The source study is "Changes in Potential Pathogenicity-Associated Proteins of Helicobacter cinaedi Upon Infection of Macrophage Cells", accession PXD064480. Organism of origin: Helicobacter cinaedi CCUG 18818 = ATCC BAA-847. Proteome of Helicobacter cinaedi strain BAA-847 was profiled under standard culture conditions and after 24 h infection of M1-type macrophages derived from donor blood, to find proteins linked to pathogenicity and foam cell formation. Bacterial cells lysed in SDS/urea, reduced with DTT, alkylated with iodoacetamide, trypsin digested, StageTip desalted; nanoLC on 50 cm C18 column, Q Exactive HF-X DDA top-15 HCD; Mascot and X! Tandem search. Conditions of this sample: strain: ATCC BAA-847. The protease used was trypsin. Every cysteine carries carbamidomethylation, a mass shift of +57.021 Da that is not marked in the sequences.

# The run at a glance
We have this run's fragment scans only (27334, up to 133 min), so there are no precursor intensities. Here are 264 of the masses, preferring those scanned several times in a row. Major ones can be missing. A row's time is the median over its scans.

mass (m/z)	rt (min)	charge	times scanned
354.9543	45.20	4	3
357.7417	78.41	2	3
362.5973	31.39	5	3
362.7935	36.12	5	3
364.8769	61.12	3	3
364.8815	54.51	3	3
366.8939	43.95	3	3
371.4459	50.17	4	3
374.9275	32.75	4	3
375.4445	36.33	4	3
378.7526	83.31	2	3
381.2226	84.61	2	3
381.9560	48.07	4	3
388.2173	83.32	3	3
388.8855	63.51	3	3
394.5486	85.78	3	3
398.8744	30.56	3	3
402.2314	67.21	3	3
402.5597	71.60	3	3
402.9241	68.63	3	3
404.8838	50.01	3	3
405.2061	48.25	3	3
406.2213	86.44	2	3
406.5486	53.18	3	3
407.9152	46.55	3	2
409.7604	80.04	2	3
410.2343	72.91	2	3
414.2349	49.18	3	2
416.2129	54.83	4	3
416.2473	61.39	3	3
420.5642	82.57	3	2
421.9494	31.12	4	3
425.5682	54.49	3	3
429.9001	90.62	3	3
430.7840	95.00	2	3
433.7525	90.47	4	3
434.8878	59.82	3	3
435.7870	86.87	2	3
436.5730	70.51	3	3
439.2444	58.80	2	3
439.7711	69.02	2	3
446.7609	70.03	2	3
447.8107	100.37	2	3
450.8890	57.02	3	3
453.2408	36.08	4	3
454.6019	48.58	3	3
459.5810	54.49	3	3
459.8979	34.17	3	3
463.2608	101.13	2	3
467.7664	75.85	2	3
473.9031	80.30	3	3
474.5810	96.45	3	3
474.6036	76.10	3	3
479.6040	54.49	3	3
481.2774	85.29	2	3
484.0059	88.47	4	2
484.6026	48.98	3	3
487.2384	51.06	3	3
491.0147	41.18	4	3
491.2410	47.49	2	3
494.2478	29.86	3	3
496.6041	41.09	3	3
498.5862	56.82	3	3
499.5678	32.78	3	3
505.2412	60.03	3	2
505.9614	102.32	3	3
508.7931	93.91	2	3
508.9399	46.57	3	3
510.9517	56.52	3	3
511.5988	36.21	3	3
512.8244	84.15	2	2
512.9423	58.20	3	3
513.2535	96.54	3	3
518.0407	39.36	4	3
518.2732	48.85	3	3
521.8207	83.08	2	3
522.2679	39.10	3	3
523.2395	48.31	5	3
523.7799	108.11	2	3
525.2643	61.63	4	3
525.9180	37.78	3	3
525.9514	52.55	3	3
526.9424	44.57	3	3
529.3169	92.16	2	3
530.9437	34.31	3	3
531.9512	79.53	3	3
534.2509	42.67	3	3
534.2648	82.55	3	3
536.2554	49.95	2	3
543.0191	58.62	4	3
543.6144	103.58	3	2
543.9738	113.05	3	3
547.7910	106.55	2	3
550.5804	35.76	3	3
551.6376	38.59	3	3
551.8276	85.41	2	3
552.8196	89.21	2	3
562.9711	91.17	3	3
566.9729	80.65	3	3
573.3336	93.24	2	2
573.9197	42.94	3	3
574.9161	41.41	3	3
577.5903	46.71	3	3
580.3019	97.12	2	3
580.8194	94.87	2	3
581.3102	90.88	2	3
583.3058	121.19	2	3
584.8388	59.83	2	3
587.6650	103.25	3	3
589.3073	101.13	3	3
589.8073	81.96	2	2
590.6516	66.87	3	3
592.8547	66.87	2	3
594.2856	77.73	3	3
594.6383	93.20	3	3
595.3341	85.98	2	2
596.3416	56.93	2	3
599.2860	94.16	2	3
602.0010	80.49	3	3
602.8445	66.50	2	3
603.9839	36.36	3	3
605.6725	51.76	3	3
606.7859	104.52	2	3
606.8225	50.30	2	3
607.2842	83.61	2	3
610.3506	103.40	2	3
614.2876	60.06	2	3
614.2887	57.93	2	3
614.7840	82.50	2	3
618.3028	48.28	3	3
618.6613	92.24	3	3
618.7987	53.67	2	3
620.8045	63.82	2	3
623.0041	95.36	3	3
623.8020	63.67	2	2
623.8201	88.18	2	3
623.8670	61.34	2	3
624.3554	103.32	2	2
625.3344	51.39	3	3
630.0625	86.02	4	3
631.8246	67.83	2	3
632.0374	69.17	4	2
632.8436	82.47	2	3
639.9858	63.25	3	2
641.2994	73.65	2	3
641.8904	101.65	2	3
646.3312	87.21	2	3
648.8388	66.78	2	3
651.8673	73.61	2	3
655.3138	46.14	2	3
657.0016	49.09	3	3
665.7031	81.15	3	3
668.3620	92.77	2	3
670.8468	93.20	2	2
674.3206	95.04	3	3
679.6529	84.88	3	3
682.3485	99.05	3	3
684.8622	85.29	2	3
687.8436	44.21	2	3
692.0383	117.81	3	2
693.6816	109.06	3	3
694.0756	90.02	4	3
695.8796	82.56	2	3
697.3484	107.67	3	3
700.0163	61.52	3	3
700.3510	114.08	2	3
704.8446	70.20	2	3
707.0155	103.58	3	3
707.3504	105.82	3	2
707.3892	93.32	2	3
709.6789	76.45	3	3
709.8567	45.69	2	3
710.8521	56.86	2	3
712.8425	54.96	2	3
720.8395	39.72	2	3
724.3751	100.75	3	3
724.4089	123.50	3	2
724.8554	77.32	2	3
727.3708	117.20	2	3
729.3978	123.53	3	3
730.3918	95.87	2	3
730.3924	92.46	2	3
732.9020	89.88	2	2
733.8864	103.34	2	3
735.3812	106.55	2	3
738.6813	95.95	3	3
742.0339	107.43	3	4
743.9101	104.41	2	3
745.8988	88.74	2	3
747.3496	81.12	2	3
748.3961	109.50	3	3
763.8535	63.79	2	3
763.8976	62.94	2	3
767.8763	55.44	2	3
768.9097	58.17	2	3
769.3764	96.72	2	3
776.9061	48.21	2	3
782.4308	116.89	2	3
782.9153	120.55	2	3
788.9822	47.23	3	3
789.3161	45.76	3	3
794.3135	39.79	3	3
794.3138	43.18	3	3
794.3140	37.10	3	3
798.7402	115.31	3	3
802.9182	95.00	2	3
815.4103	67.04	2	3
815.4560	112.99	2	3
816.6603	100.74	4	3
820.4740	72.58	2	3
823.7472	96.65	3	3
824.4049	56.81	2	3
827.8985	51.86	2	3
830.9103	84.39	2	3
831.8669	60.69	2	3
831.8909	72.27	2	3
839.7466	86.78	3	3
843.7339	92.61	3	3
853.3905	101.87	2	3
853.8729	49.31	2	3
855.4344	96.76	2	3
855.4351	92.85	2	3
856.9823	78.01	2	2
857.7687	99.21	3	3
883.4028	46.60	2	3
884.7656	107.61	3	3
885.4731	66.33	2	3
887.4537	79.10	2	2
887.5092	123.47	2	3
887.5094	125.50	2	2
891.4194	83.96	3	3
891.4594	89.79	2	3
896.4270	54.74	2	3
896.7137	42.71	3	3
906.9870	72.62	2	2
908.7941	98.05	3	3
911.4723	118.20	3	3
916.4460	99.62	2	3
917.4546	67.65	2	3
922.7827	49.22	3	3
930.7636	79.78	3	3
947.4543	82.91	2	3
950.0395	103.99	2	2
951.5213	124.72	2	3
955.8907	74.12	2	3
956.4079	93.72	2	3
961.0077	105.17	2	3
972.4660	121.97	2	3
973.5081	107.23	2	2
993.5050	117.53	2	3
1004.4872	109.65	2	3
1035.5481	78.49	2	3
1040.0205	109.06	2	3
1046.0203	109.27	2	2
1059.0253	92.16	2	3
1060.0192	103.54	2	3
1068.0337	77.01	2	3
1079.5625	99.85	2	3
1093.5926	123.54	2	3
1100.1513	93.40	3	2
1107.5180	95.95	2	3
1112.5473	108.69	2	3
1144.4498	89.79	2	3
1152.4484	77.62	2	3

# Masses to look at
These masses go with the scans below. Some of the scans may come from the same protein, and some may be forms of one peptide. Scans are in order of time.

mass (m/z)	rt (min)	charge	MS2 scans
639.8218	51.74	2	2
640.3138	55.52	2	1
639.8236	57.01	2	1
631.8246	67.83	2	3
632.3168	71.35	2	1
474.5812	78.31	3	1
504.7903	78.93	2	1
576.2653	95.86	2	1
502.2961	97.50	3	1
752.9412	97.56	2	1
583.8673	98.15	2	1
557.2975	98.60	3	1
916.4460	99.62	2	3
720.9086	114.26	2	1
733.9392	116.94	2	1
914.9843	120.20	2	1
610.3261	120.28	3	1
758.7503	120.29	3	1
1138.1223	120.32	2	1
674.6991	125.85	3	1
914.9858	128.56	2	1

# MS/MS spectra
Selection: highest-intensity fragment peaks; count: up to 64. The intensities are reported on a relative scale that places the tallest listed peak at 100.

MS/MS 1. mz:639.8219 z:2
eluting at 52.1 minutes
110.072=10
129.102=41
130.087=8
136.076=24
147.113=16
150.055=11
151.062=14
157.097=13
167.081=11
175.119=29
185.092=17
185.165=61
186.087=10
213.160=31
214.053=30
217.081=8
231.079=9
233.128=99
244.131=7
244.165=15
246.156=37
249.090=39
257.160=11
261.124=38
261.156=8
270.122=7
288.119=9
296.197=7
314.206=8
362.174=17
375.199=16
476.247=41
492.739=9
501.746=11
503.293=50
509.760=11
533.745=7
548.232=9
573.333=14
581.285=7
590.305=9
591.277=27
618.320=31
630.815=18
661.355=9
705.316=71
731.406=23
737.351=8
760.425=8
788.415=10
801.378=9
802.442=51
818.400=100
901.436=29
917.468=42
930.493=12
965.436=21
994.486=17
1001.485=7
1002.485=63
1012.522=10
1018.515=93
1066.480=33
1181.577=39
What each peak is:
- y7, 818.400
- y6, 705.316
- y9-CH4SO, 1002.485
- a2, 185.165
- y4, 476.247
- y9, 1066.480
- b2, 213.160
- y1, 175.119
- y8-CH4SO, 901.436
- y5, 591.277
- y8, 965.436
- p-H2O++, 630.815
- int(LTM[Oxidation]), 362.174
- y3, 375.199
- y9-CH4SO++, 501.746
- int(DTA), 288.119
- y7-NH3, 801.378
- b3, 314.206
- b3-H2O, 296.197
- y10-H2O++, 581.285
- y9++, 533.745
What it could be:
1) VLTM[Oxidation]LNDTAER 99%
Source protein: Cysteine synthase (cysK_2, A0AAI8QFI1)

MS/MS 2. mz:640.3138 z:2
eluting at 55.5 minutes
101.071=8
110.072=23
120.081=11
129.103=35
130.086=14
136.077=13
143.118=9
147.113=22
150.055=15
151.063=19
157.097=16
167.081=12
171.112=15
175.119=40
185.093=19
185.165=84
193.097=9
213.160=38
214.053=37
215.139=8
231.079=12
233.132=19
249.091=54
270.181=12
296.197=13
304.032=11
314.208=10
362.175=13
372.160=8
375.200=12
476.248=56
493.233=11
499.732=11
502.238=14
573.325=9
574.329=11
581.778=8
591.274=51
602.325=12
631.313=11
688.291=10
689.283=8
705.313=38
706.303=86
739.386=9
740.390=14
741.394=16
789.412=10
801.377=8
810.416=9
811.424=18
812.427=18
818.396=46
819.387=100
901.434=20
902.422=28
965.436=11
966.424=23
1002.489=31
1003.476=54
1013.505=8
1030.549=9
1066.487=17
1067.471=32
Against scan 1, this peptide measures about 0.98 Da heavier. Recurring here: that scan's b2, b3, y1, y3, y4 and y5. Moved by the same mass: scan 1's y6 to 706.303, y7 to 819.387, y8 to 966.424, y9 to 1067.471.
What each peak is:
- y7, 819.387
- y6, 706.303
- a2, 185.165
- y4, 476.248
- int(TM[Oxidation]), 249.091
- y9-CH4SO, 1003.476
- y5, 591.274
- y1, 175.119
- b2, 213.160
- y9, 1067.471
- y8-CH4SO, 902.422
- y8, 966.424
- b7-CH4SO, 740.390
- int(LTM[Oxidation]), 362.175
- b3-H2O, 296.197
- int(TM[Oxidation]-H2O), 231.079
- y3, 375.200
- p-H2O++, 631.313
- b5, 574.329
- y6-H2O, 688.291
- b3, 314.208
- y10-H2O++, 581.778
- int(LT), 215.139
- y7-H2O, 801.377
- y6-NH3, 689.283
What it could be:
1) VLTM[Oxidation]LN[Deamidated]DTAER 99%
Source protein: Cysteine synthase (cysK_2, A0AAI8QFI1)

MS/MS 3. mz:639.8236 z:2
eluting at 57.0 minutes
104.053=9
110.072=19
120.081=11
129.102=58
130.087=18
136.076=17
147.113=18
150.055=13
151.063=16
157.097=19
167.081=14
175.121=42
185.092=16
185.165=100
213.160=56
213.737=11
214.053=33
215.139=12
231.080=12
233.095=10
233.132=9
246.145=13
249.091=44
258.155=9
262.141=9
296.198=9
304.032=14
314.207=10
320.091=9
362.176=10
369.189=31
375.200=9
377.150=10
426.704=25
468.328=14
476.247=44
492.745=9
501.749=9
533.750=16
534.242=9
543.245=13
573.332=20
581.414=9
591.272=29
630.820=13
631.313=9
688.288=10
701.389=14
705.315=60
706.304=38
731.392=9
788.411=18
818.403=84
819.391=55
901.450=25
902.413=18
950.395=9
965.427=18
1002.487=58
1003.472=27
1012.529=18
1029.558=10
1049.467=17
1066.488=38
Same precursor as scan 1, but 5 min later. Shared peaks include scan 1's y3, y4, y5, y6, y7, y8, y9 and y9++.
What each peak is:
- a2, 185.165
- y7, 818.403
- y6, 705.315
- y9-CH4SO, 1002.487
- b2, 213.160
- y4, 476.247
- y1, 175.121
- y9, 1066.488
- y5, 591.272
- y8, 965.427
- y9-NH3, 1049.467
- y9++, 533.750
- p-H2O++, 630.820
- b3, 314.207
- y6-NH3, 688.288
- int(LTM[Oxidation]), 362.176
- p-NH3++, 631.313
- y3, 375.200
- b3-H2O, 296.198
- y9-CH4SO++, 501.749
- immonium M, 104.053
What it could be:
1) VLTM[Oxidation]LNDTAER 99%
Source protein: Cysteine synthase (cysK_2, A0AAI8QFI1)

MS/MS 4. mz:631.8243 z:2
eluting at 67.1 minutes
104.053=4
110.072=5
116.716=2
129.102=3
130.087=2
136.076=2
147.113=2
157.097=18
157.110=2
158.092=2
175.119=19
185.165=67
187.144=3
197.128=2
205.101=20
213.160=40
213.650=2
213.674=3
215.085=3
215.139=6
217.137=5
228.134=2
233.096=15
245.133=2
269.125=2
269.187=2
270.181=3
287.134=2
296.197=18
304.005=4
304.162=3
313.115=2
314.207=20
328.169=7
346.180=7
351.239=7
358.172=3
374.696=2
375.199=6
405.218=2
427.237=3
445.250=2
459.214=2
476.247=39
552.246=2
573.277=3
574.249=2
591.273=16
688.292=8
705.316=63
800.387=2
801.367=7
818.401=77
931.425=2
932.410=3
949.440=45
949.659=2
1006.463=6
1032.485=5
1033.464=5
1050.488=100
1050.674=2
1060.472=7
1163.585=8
Against scan 1, this peptide measures about 16.00 Da lighter. Shared peaks include scan 1's b2, b3, y1, y3, y4, y5, y6 and y7. Shifted by that mass: scan 1's y8 to 949.440, y9 to 1050.488.
What each peak is:
- y9, 1050.488
- y7, 818.401
- a2, 185.165
- y6, 705.316
- y8, 949.440
- b2, 213.160
- y4, 476.247
- b3, 314.207
- int(TM-CO), 205.101
- y1, 175.119
- b3-H2O, 296.197
- y5, 591.273
- int(TM), 233.096
- y6-NH3, 688.292
- y7-NH3, 801.367
- int(LTM), 346.180
- int(LTM-H2O), 328.169
- int(LT), 215.139
- y3, 375.199
- int(ML-CO), 217.137
- y9-NH3, 1033.464
- y9-H2O, 1032.485
- immonium M, 104.053
- int(TM-H2O), 215.085
- int(LT-CO), 187.144
- b4-H2O, 427.237
- y2, 304.162
- y8-NH3, 932.410
- y3-NH3, 358.172
- y7-H2O, 800.387
- int(LN), 228.134
- y2-NH3, 287.134
- int(ML), 245.133
- y5-NH3, 574.249
- y1-NH3, 158.092
- int(LT-H2O), 197.128
- y8-H2O, 931.425
- b4, 445.250
- y1-H2O, 157.110
What it could be:
1) VLTMLNDTAER 99%
Source protein: Cysteine synthase (cysK_2, A0AAI8QFI1)

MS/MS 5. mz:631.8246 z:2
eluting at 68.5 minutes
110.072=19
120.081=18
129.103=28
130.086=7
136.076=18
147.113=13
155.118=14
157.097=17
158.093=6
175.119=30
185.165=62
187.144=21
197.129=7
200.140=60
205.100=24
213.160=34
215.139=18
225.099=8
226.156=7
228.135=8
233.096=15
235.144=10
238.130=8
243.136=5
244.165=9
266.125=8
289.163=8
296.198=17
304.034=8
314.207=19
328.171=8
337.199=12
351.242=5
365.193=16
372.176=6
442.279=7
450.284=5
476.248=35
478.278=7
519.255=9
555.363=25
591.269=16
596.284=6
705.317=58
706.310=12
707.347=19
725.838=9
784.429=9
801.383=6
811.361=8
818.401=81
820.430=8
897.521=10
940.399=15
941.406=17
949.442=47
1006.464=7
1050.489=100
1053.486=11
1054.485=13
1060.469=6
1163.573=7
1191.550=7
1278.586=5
The same precursor as scan 4. Recurring here: scan 4's b3, y1, y4, y5, y6, y7, y8 and y9.
What each peak is:
- y9, 1050.489
- y7, 818.401
- a2, 185.165
- int(LN-CO), 200.140
- y6, 705.317
- y8, 949.442
- y4, 476.248
- b2, 213.160
- y1, 175.119
- int(TM-CO), 205.100
- int(LT-CO), 187.144
- b3, 314.207
- int(LT), 215.139
- b3-H2O, 296.198
- y5, 591.269
- int(TM), 233.096
- int(LN), 228.135
- y10, 1163.573
- int(LT-H2O), 197.129
- y1-NH3, 158.093
What it could be:
1) VLTMLNDTAER 99%
Source protein: Cysteine synthase (cysK_2, A0AAI8QFI1)

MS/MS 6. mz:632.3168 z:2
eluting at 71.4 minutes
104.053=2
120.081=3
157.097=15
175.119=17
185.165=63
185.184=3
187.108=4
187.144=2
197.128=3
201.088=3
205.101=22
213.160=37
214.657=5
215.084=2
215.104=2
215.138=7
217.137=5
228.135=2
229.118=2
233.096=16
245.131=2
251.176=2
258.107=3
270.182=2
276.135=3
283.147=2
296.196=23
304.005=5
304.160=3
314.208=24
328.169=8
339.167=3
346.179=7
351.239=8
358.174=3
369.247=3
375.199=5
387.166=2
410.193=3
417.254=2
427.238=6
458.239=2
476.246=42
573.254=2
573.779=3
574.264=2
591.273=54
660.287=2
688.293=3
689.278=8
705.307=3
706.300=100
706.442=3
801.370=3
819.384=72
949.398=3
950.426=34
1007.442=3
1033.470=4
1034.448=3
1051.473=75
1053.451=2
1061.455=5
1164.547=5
Compared with scan 5, this peptide measures about 0.98 Da heavier. Recurring here: scan 5's b2, b3, y1, y4 and y5. Shifted by that mass: scan 5's y6 to 706.300, y7 to 819.384, y8 to 950.426, y9 to 1051.473, y10 to 1164.547.
What each peak is:
- y6, 706.300
- y9, 1051.473
- y7, 819.384
- a2, 185.165
- y5, 591.273
- y4, 476.246
- b2, 213.160
- y8, 950.426
- b3, 314.208
- b3-H2O, 296.196
- int(TM-CO), 205.101
- y1, 175.119
- int(TM), 233.096
- y6-NH3, 689.278
- int(LTM-H2O), 328.169
- int(LTM), 346.179
- int(LT), 215.138
- b4-H2O, 427.238
- int(ML-CO), 217.137
- y3, 375.199
- y10, 1164.547
- y9-H2O, 1033.470
- y7-H2O, 801.370
- y6-H2O, 688.293
- y7++, 410.193
- int(AE), 201.088
- int(LT-H2O), 197.128
- y9-NH3, 1034.448
- y2, 304.160
- y10-H2O++, 573.779
- y3-NH3, 358.174
- y10-NH3++, 574.264
- immonium M, 104.053
- int(TM-H2O), 215.084
- y4-H2O, 458.239
- int(LN[Deamidated]), 229.118
- int(ML), 245.131
- int(LT-CO), 187.144
What it could be:
1) VLTMLN[Deamidated]DTAER 99%
Source protein: Cysteine synthase (cysK_2, A0AAI8QFI1)

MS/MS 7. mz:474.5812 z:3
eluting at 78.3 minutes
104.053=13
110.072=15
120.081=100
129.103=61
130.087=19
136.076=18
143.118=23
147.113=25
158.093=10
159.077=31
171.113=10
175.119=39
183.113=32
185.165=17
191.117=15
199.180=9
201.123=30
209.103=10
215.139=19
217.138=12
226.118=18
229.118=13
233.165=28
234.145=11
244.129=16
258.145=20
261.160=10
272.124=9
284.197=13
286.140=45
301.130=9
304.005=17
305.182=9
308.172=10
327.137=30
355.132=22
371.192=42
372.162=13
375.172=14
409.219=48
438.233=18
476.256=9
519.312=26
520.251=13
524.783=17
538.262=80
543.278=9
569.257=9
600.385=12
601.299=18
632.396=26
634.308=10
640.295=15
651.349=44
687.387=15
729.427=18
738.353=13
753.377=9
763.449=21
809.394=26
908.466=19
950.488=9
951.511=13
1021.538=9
What each peak is: none made
What it could be: unassigned
A peptide near this m/z would explain some peaks: LDGLLVAHYYQK (3+), giving y1 147.113, b2 229.118, b3 286.140, y3 438.233, y4 601.299, y5 738.353, y6 809.394, y7 908.466

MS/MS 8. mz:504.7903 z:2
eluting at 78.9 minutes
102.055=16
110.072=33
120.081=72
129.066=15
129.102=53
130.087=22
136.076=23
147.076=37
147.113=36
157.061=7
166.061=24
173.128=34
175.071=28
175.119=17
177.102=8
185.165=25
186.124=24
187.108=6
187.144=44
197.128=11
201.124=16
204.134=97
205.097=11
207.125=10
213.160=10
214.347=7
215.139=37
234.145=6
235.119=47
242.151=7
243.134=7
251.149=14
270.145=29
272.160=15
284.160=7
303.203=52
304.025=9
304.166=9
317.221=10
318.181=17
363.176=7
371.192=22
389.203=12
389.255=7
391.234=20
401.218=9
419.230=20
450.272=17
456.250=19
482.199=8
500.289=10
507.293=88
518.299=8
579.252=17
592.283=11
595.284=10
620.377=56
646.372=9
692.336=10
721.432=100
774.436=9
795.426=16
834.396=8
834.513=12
What each peak is:
- y7, 721.432
- y2, 204.134
- y5, 507.293
- immonium F, 120.081
- y6, 620.377
- y1-H2O, 129.102
- y3, 303.203
- int(IT-CO), 187.144
- a2, 147.076
- int(IT), 215.139
- y1, 147.113
- int(SI-CO), 173.128
- b3-H2O, 270.145
- b2, 175.071
- y2-H2O, 186.124
- b4-H2O, 371.192
- y1-NH3, 130.087
- int(TIGF), 419.230
- int(IGF), 318.181
- y4, 450.272
- int(SI), 201.124
- int(TIG), 272.160
- y8, 834.513
- b4, 389.203
- int(IT-H2O), 197.128
- int(GF), 205.097
- int(GFV), 304.166
- int(GF-CO), 177.102
- b2-H2O, 157.061
- y2-NH3, 187.108
What it could be:
1) SSITIGFVGK 99%
Source protein: CTP synthase (pyrG, A0AAI8MLV7)

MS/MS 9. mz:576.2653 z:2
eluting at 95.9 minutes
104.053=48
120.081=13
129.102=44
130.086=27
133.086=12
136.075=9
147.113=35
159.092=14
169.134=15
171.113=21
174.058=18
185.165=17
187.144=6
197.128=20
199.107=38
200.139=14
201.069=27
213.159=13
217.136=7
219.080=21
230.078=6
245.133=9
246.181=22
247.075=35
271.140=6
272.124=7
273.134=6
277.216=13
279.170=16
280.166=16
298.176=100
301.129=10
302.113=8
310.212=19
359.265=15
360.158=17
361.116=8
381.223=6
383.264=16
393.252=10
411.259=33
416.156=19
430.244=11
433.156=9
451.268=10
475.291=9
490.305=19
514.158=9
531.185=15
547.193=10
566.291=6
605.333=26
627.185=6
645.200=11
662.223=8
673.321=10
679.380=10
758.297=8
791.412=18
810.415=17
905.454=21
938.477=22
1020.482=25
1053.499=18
What each peak is:
- immonium M, 104.053
- y1-H2O, 129.102
- b2, 247.075
- y1, 147.113
- y1-NH3, 130.086
- y5, 605.333
- y8, 1020.482
- y2, 246.181
- a2, 219.080
- y7, 905.454
- int(DNW), 416.156
- y4, 490.305
- y6, 791.412
- int(DML), 360.158
- y3, 359.265
- int(DNWD), 531.185
- immonium W, 159.092
- b5-NH3, 645.200
- b4, 547.193
- int(WDM), 433.156
- b3, 361.116
- b5, 662.223
What it could be:
1) MDNWDMLVK 99%
Source protein: CTP synthase (pyrG, A0AAI8MLV7)

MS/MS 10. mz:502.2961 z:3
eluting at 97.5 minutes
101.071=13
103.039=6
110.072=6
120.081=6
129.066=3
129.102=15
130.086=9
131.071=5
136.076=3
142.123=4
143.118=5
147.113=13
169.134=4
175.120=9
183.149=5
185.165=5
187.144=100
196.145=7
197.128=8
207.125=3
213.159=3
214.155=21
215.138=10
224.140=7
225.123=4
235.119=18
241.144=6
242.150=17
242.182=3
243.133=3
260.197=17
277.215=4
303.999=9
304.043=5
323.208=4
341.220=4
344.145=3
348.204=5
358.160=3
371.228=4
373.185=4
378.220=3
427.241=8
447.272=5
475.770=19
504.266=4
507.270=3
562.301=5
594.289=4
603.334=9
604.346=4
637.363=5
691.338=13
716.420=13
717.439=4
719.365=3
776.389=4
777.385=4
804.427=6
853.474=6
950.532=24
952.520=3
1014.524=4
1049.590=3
What each peak is:
- a2, 187.144
- y8, 950.532
- int(IQ-CO), 214.155
- y8++, 475.770
- int(PH), 235.119
- y2, 260.197
- int(IQ), 242.150
- y1-H2O, 129.102
- int(PHIVDE), 691.338
- immonium Q, 101.071
- y6, 716.420
- y1, 147.113
- b2, 215.138
- y1-NH3, 130.086
- y5, 603.334
- b2-H2O, 197.128
- y7++, 427.241
- y7, 853.474
- immonium H, 110.072
- int(IV-CO), 185.165
- int(PHIVD), 562.301
- int(IVPH), 447.272
- y11-NH3++, 637.363
- int(PHI), 348.204
- y3-H2O, 371.228
- int(QIV), 341.220
- y4, 504.266
- int(EI-H2O), 225.123
- int(IV), 213.159
- int(EI), 243.133
- int(PH-CO), 207.125
- y9, 1049.590
- int(VDE), 344.145
- int(DEI), 358.160
What it could be:
1) TIQIVPHIVDEIK 99%
Source protein: CTP synthase (pyrG, A0AAI8MLV7)

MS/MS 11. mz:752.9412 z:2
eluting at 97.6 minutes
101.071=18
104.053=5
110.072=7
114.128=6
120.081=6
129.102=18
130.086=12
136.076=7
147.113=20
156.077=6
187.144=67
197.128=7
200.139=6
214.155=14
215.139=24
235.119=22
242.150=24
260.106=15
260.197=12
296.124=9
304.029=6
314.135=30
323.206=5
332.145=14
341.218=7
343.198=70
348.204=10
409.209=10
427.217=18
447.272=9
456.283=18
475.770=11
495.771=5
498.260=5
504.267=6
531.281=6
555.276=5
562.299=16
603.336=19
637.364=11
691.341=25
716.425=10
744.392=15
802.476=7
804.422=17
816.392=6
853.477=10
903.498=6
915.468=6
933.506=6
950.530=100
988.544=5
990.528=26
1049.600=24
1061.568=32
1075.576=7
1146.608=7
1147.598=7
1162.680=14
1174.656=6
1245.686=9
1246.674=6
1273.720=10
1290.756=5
Same neutral mass as scan 10, in a different charge state and at about the same time. Shared peaks include that scan's y2, y4, y5, y6, y7, y8, y8++ and y9.
What each peak is:
- y8, 950.530
- b3, 343.198
- a2, 187.144
- int(PHIVDE), 691.341
- int(IQ), 242.150
- b2, 215.139
- y9, 1049.600
- int(PH), 235.119
- y1, 147.113
- y5, 603.336
- b4, 456.283
- immonium Q, 101.071
- y1-H2O, 129.102
- int(PHIVD), 562.299
- y10, 1162.680
- int(IQ-CO), 214.155
- y1-NH3, 130.086
- y2, 260.197
- y8++, 475.770
- y11-NH3++, 637.364
- y6, 716.425
- y11-NH3, 1273.720
- int(PHI), 348.204
- y7, 853.477
- int(IVPH), 447.272
- b11, 1245.686
- immonium H, 110.072
- int(QIV), 341.218
- b2-H2O, 197.128
- y4, 504.267
- y8-NH3, 933.506
What it could be:
1) TIQIVPHIVDEIK 99%
Source protein: CTP synthase (pyrG, A0AAI8MLV7)

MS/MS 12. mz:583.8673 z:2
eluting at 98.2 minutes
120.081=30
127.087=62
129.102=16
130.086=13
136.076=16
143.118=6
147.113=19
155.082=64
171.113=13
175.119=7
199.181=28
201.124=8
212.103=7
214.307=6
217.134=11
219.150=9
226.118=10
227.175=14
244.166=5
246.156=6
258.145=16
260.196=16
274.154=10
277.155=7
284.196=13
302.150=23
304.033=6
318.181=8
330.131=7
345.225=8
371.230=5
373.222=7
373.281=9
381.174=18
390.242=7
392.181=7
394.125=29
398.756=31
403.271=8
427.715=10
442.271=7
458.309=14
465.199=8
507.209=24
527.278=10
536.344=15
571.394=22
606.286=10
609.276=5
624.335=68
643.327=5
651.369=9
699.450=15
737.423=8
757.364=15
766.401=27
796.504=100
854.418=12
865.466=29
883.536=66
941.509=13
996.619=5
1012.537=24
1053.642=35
What each peak is:
- y7, 796.504
- y8, 883.536
- y10, 1053.642
- y7++, 398.756
- y5, 571.394
- int(GIS), 258.145
- y6, 699.450
- y4, 458.309
- b3, 284.196
- b2, 171.113
- y3, 345.225
- y8++, 442.271
- y7-NH3++, 390.242
- y1, 175.119
- a2, 143.118
- y2, 246.156
- y9, 996.619
- b4, 371.230
What it could be:
1) IGISPQILVAR 99%
Source protein: CTP synthase (pyrG, A0AAI8MLV7)
Further peaks fit a co-eluting peptide: GPFVDDYLIK (2+), giving y1 147.113, b2 155.082, y2 260.196, b3 302.150, y3 373.281, y4 536.344, y5 651.369, y6 766.401, y7 865.466, y8 1012.537

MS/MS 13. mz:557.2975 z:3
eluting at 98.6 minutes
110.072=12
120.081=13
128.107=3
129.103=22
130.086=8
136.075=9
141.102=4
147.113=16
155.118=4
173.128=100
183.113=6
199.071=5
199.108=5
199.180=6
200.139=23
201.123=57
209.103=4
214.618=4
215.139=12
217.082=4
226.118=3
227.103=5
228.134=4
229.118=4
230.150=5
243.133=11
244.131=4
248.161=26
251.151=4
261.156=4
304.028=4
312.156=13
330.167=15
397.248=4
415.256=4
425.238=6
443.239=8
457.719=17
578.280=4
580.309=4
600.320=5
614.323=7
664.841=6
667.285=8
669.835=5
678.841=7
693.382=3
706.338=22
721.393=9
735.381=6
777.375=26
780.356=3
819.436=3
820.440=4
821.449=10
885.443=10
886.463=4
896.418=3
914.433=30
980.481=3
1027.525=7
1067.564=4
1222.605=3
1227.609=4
What each peak is:
- a2, 173.128
- b2, 201.123
- y9, 914.433
- y2, 248.161
- y8, 777.375
- y1-H2O, 129.103
- y7, 706.338
- y9++, 457.719
- y1, 147.113
- int(IES), 330.167
- int(IES-H2O), 312.156
- int(IE-CO), 215.139
- immonium H, 110.072
- int(IE), 243.133
- y1-NH3, 130.086
- y12++, 614.323
- y10, 1027.525
- y13++, 678.841
- b4-H2O, 425.238
- b2-H2O, 183.113
- y14++, 735.381
- y2-H2O, 230.150
- y13-H2O++, 669.835
- int(ES-H2O), 199.071
- int(IH), 251.151
- int(ES), 217.082
- y5, 578.280
- int(HA), 209.103
- y9-H2O, 896.418
What it could be:
1) SLIESLIHAGANTDTK 99%
Source protein: CTP synthase (pyrG, A0AAI8MLV7)

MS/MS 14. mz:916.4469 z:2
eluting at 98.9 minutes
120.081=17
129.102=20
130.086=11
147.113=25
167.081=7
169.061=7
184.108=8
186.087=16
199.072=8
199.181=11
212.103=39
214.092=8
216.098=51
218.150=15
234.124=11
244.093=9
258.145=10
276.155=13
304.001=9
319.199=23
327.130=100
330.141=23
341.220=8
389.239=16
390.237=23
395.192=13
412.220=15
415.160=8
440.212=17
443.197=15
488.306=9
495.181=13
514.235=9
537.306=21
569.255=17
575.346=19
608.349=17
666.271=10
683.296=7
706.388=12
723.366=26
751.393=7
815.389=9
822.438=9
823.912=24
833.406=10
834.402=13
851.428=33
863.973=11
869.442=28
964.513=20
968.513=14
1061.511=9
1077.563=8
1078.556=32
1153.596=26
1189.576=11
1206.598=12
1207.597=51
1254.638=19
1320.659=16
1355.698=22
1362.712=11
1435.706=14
What each peak is:
- b2, 216.098
- y7-H2O, 851.428
- y9-H2O, 1078.556
- y7, 869.442
- y10, 1153.596
- y1, 147.113
- b3, 330.141
- y12, 1355.698
- y1-H2O, 129.102
- y11, 1254.638
- y5, 575.346
- immonium F, 120.081
- y3, 389.239
- y8, 968.513
- y2, 276.155
- y6, 706.388
- y1-NH3, 130.086
- y2-H2O, 258.145
- y4, 488.306
- b2-NH3, 199.072
What it could be:
1) TNNFTTGQVYMSVIEK 99%
Source protein: CTP synthase (pyrG, A0AAI8MLV7)

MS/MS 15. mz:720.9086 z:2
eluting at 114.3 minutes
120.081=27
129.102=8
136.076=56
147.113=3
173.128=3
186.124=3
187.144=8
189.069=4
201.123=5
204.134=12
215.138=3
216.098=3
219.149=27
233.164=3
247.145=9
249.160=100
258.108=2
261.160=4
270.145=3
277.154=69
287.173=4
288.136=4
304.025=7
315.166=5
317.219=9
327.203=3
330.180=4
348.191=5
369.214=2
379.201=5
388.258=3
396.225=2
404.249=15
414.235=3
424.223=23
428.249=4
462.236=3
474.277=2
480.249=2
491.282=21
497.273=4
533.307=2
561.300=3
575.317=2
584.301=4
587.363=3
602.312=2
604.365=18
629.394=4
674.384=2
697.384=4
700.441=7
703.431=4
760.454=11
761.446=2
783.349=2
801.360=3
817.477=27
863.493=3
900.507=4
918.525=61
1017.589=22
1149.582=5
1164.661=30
What each peak is:
- a2, 249.160
- b2, 277.154
- y10, 918.525
- immonium Y, 136.076
- y12, 1164.661
- y9, 817.477
- immonium F, 120.081
- int(FV-CO), 219.149
- b3, 424.223
- y11, 1017.589
- y5, 491.282
- y6, 604.365
- y4, 404.249
- y2, 204.134
- y8, 760.454
- y3, 317.219
- int(FV), 247.145
- y1-H2O, 129.102
- int(VTGG), 315.166
- int(FVT), 348.191
- int(VT), 201.123
- y10-H2O, 900.507
- int(FVT-H2O), 330.180
- int(IF), 261.160
- y7, 703.431
- y1, 147.113
- y2-H2O, 186.124
- int(IF-CO), 233.164
- int(GGVL), 327.203
- int(VT-CO), 173.128
- int(TGG), 216.098
- a3, 396.225
What it could be:
1) YIFVTGGVLSSLGK 99%
Source protein: CTP synthase (pyrG, A0AAI8MLV7)
Further peaks fit a co-eluting peptide: MGVLGQDQYAFEDLSLKDAVLLGNKR (4+), giving b2 189.069, b3 288.136, y4 474.277, y5 587.363, y6 700.441

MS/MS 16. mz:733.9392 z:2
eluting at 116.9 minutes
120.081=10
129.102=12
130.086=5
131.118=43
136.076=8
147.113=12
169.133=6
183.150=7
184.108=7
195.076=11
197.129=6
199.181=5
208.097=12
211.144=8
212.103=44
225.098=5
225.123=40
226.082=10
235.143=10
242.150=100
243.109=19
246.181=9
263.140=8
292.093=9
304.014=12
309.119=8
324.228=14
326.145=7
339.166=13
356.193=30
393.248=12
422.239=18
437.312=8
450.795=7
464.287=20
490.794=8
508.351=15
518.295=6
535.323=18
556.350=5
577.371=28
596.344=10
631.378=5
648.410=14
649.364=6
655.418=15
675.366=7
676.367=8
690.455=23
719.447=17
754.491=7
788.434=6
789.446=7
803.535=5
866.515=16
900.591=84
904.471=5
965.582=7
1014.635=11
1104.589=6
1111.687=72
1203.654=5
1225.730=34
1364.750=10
What each peak is:
- b2, 242.150
- y8, 900.591
- y10, 1111.687
- int(NP), 212.103
- b2-NH3, 225.123
- y11, 1225.730
- b3, 356.193
- y5, 577.371
- y6, 690.455
- y4, 464.287
- int(QN), 243.109
- int(PNPII), 535.323
- int(PNPI), 422.239
- int(PIILAF), 655.418
- int(PIILA), 508.351
- int(PII), 324.228
- int(PNPIIL), 648.410
- b3-NH3, 339.166
- y3, 393.248
- y1, 147.113
- y1-H2O, 129.102
- y9, 1014.635
- immonium F, 120.081
- y2, 246.181
- int(PI), 211.144
- int(PIIL), 437.312
- int(PI-CO), 183.150
- int(NP-CO), 184.108
- y8++, 450.795
- int(NPN), 326.145
- y10++, 556.350
- y7, 803.535
- y1-NH3, 130.086
What it could be:
1) LQNPNPIILAFVK 99%
Source protein: CTP synthase (pyrG, A0AAI8MLV7)

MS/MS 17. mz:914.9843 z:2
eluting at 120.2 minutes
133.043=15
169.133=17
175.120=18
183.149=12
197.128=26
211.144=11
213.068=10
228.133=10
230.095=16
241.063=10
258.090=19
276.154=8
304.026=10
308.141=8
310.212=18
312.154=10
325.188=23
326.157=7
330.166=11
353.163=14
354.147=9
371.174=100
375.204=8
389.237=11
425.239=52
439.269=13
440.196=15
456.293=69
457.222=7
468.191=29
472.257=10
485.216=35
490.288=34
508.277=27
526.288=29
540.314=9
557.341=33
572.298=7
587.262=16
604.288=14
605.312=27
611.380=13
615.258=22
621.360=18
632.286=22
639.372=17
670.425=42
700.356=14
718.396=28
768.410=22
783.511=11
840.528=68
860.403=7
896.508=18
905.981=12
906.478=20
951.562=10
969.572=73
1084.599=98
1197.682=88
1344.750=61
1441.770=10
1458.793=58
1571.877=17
What each peak is:
- b3, 371.174
- y10, 1084.599
- y11, 1197.682
- y9, 969.572
- y4, 456.293
- y8, 840.528
- y12, 1344.750
- y13, 1458.793
- y6, 670.425
- b4, 485.216
- y5, 557.341
- b4-NH3, 468.191
- int(PLN), 325.188
- b5, 632.286
- b5-NH3, 615.258
- p-NH3++, 906.478
- b2, 258.090
- y1, 175.120
- y14, 1571.877
- a2, 230.095
- a1, 133.043
- b3-H2O, 353.163
- a5, 604.288
- y4-NH3, 439.269
- p-H2O++, 905.981
- int(PL-CO), 183.149
- y7, 783.511
- int(PL), 211.144
- int(LN), 228.133
- int(PLNF), 472.257
- y9-H2O, 951.562
- y13-NH3, 1441.770
- y5-NH3, 540.314
- int(LNF), 375.204
- a4, 457.222
- b7, 860.403
What it could be:
1) CPLNFLDEGILTPIAR 99%
Source protein: CTP synthase (pyrG, A0AAI8MLV7)

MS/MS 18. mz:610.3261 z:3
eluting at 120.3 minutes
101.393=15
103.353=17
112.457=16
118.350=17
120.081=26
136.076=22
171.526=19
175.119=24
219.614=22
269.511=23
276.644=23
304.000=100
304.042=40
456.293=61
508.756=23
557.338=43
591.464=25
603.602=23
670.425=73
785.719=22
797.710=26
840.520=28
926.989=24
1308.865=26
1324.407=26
The same neutral mass as scan 17, at another charge and at about the same time. The peaks in common include that scan's y1, y4, y5, y6 and y8.
What each peak is:
- y6, 670.425
- y4, 456.293
- y5, 557.338
- y8, 840.520
- immonium F, 120.081
- y1, 175.119
What it could be:
1) CPLNFLDEGILTPIAR 90%
Source protein: CTP synthase (pyrG, A0AAI8MLV7)

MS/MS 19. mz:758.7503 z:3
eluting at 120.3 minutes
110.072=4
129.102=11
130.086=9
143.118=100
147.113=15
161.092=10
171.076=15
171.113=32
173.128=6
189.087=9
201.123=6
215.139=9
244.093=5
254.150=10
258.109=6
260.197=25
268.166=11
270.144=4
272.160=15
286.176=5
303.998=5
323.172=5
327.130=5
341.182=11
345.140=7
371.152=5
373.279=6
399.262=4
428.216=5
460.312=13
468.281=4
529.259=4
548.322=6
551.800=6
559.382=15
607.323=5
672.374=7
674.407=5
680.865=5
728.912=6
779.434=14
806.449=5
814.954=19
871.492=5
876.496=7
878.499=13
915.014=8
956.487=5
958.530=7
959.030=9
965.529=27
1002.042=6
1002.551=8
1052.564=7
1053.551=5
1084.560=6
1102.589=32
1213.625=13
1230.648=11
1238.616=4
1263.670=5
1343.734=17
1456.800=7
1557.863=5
What each peak is:
- a2, 143.118
- b2, 171.113
- y10, 1102.589
- y9, 965.529
- y2, 260.197
- y15++, 814.954
- y12, 1343.734
- y5, 559.382
- int(TS-H2O), 171.076
- b3, 272.160
- y1, 147.113
- y14++, 779.434
- y4, 460.312
- y11-NH3, 1213.625
- y8, 878.499
- y11, 1230.648
- y1-H2O, 129.102
- b4-H2O, 341.182
- int(IAT-H2O), 268.166
- b3-H2O, 254.150
- int(TS-CO), 161.092
- y1-NH3, 130.086
- y18++ 13C, 959.030
- int(TS), 189.087
- int(IT), 215.139
- y17++, 915.014
- y19++ 13C, 1002.551
- y12++, 672.374
- y18++, 958.530
- y20++, 1052.564
- y10++, 551.800
- y13++, 728.912
- int(SI), 201.123
- y3, 373.279
- int(SI-CO), 173.128
- y19++, 1002.042
- b5-H2O, 428.216
- int(IAT), 286.176
- y6, 674.407
- y16++, 871.492
- y14, 1557.863
- int(IATL), 399.262
- immonium H, 110.072
What it could be:
1) GITSSSIATLLQHSGFDVSILK 99%
Source protein: CTP synthase (pyrG, A0AAI8MLV7)

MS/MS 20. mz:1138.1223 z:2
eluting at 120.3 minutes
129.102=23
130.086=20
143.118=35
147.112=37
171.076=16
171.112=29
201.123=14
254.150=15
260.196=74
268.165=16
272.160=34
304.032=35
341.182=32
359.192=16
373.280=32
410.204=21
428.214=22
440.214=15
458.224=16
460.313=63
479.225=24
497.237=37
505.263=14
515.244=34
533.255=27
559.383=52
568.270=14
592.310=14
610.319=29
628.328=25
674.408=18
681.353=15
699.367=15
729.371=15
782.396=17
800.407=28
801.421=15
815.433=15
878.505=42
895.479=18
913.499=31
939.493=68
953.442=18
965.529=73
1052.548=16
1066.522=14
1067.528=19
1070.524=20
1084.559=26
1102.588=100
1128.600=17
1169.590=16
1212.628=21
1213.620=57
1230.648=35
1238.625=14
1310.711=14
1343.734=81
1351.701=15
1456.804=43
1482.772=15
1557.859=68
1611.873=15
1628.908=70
What each peak is:
- y10, 1102.588
- y12, 1343.734
- y2, 260.196
- y9, 965.529
- y15, 1628.908
- y14, 1557.859
- y4, 460.313
- y11-NH3, 1213.620
- y5, 559.383
- y13, 1456.804
- y8, 878.505
- y1, 147.112
- y11, 1230.648
- a2, 143.118
- b6-H2O, 515.244
- b3, 272.160
- b4-H2O, 341.182
- y3, 373.280
- b10-H2O, 913.499
- b2, 171.112
- b9-H2O, 800.407
- b6, 533.255
- b7-H2O, 628.328
- y1-H2O, 129.102
- b5-H2O, 428.214
- y11-H2O, 1212.628
- y1-NH3, 130.086
- y6, 674.408
- b4, 359.192
- b3-H2O, 254.150
- b8-H2O, 699.367
- y15-NH3, 1611.873
- a6, 505.263
- int(SI), 201.123
What it could be:
1) GITSSSIATLLQHSGFDVSILK with an M+1 precursor 99%
Source protein: CTP synthase (pyrG, A0AAI8MLV7)

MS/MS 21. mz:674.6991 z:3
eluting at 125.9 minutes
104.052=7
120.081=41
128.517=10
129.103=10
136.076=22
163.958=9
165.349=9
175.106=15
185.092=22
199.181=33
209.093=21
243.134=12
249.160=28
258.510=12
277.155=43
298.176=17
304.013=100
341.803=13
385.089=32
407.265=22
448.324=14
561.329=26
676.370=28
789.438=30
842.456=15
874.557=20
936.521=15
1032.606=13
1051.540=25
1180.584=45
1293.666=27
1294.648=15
What each peak is:
- y10, 1180.584
- immonium F, 120.081
- y7, 789.438
- y6, 676.370
- y11, 1293.666
- y5, 561.329
- y9, 1051.540
- immonium Y, 136.076
- b2-H2O, 209.093
- y8, 936.521
- y1-H2O, 129.103
What it could be:
1) EPIIYLIEDFIDTQGKK 90%
Source protein: CTP synthase (pyrG, A0AAI8MLV7)

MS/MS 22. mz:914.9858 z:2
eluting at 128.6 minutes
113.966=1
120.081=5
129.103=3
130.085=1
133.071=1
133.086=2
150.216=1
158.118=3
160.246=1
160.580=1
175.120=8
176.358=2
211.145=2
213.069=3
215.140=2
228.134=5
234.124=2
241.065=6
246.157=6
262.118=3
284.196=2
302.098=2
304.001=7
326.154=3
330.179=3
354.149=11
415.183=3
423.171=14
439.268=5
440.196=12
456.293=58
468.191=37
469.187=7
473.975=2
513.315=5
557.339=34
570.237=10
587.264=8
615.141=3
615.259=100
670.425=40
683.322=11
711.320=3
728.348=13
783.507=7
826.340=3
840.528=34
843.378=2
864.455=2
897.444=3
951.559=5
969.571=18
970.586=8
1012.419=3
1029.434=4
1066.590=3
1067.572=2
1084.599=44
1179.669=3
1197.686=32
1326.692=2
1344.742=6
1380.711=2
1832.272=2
The same neutral mass as scan 18, at another charge, but 8 min later. Recurring here: scan 18's y1, y4, y5, y6 and y8.
What each peak is:
- b5-NH3, 615.259
- y4, 456.293
- y10, 1084.599
- y6, 670.425
- b4-NH3, 468.191
- y8, 840.528
- y5, 557.339
- y11, 1197.686
- y9, 969.571
- b6-NH3, 728.348
- y1, 175.120
- y7, 783.507
- y12, 1344.742
- y2, 246.157
- y9-H2O, 951.559
- int(LN), 228.134
- y4-NH3, 439.268
- immonium F, 120.081
- b9-NH3, 1029.434
- int(NF), 262.118
- y11-H2O, 1179.669
- y10-H2O, 1066.590
- int(LDEG), 415.183
- int(DEG), 302.098
- b7-NH3, 843.378
- int(PL), 211.145
- int(NF-CO), 234.124
- y10-NH3, 1067.572
- int(GIL), 284.196
- int(LT), 215.140
What it could be:
1) CPLNFLDEGILTPIAR 99%
Source protein: CTP synthase (pyrG, A0AAI8MLV7)

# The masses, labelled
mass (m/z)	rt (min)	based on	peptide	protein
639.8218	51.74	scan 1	VLTM[Oxidation]LNDTAER	Cysteine synthase (A0AAI8QFI1)
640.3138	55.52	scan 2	VLTM[Oxidation]LN[Deamidated]DTAER	Cysteine synthase (A0AAI8QFI1)
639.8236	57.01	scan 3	VLTM[Oxidation]LNDTAER	Cysteine synthase (A0AAI8QFI1)
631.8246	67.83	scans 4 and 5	VLTMLNDTAER	Cysteine synthase (A0AAI8QFI1)
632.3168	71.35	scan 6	VLTMLN[Deamidated]DTAER	Cysteine synthase (A0AAI8QFI1)
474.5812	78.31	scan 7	unknown	-
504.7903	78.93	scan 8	SSITIGFVGK	pyrG
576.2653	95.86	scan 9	MDNWDMLVK	pyrG
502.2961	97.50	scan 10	TIQIVPHIVDEIK	pyrG
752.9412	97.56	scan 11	TIQIVPHIVDEIK	pyrG
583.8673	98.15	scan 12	IGISPQILVAR	pyrG
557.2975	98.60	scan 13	SLIESLIHAGANTDTK	pyrG
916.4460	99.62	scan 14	TNNFTTGQVYMSVIEK	pyrG
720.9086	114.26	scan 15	YIFVTGGVLSSLGK	pyrG
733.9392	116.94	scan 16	LQNPNPIILAFVK	pyrG
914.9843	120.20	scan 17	CPLNFLDEGILTPIAR	pyrG
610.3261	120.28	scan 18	CPLNFLDEGILTPIAR	pyrG
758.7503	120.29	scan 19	GITSSSIATLLQHSGFDVSILK	pyrG
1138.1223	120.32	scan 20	GITSSSIATLLQHSGFDVSILK with an M+1 precursor	pyrG
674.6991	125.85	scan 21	EPIIYLIEDFIDTQGKK	pyrG
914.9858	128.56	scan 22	CPLNFLDEGILTPIAR	pyrG

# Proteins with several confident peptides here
- Scans 8, 9, 10, 11, 12, 13, 14, 15, 16, 17, 18, 19, 20, 21 and 22: 11 peptides of CTP synthase (pyrG, A0AAI8MLV7). These scans cover residues 5-40, 87-102, 112-124, 201-211, 247-262, 273-281, 288-297, 307-322, 409-425 and 520-532 of its 540 residues.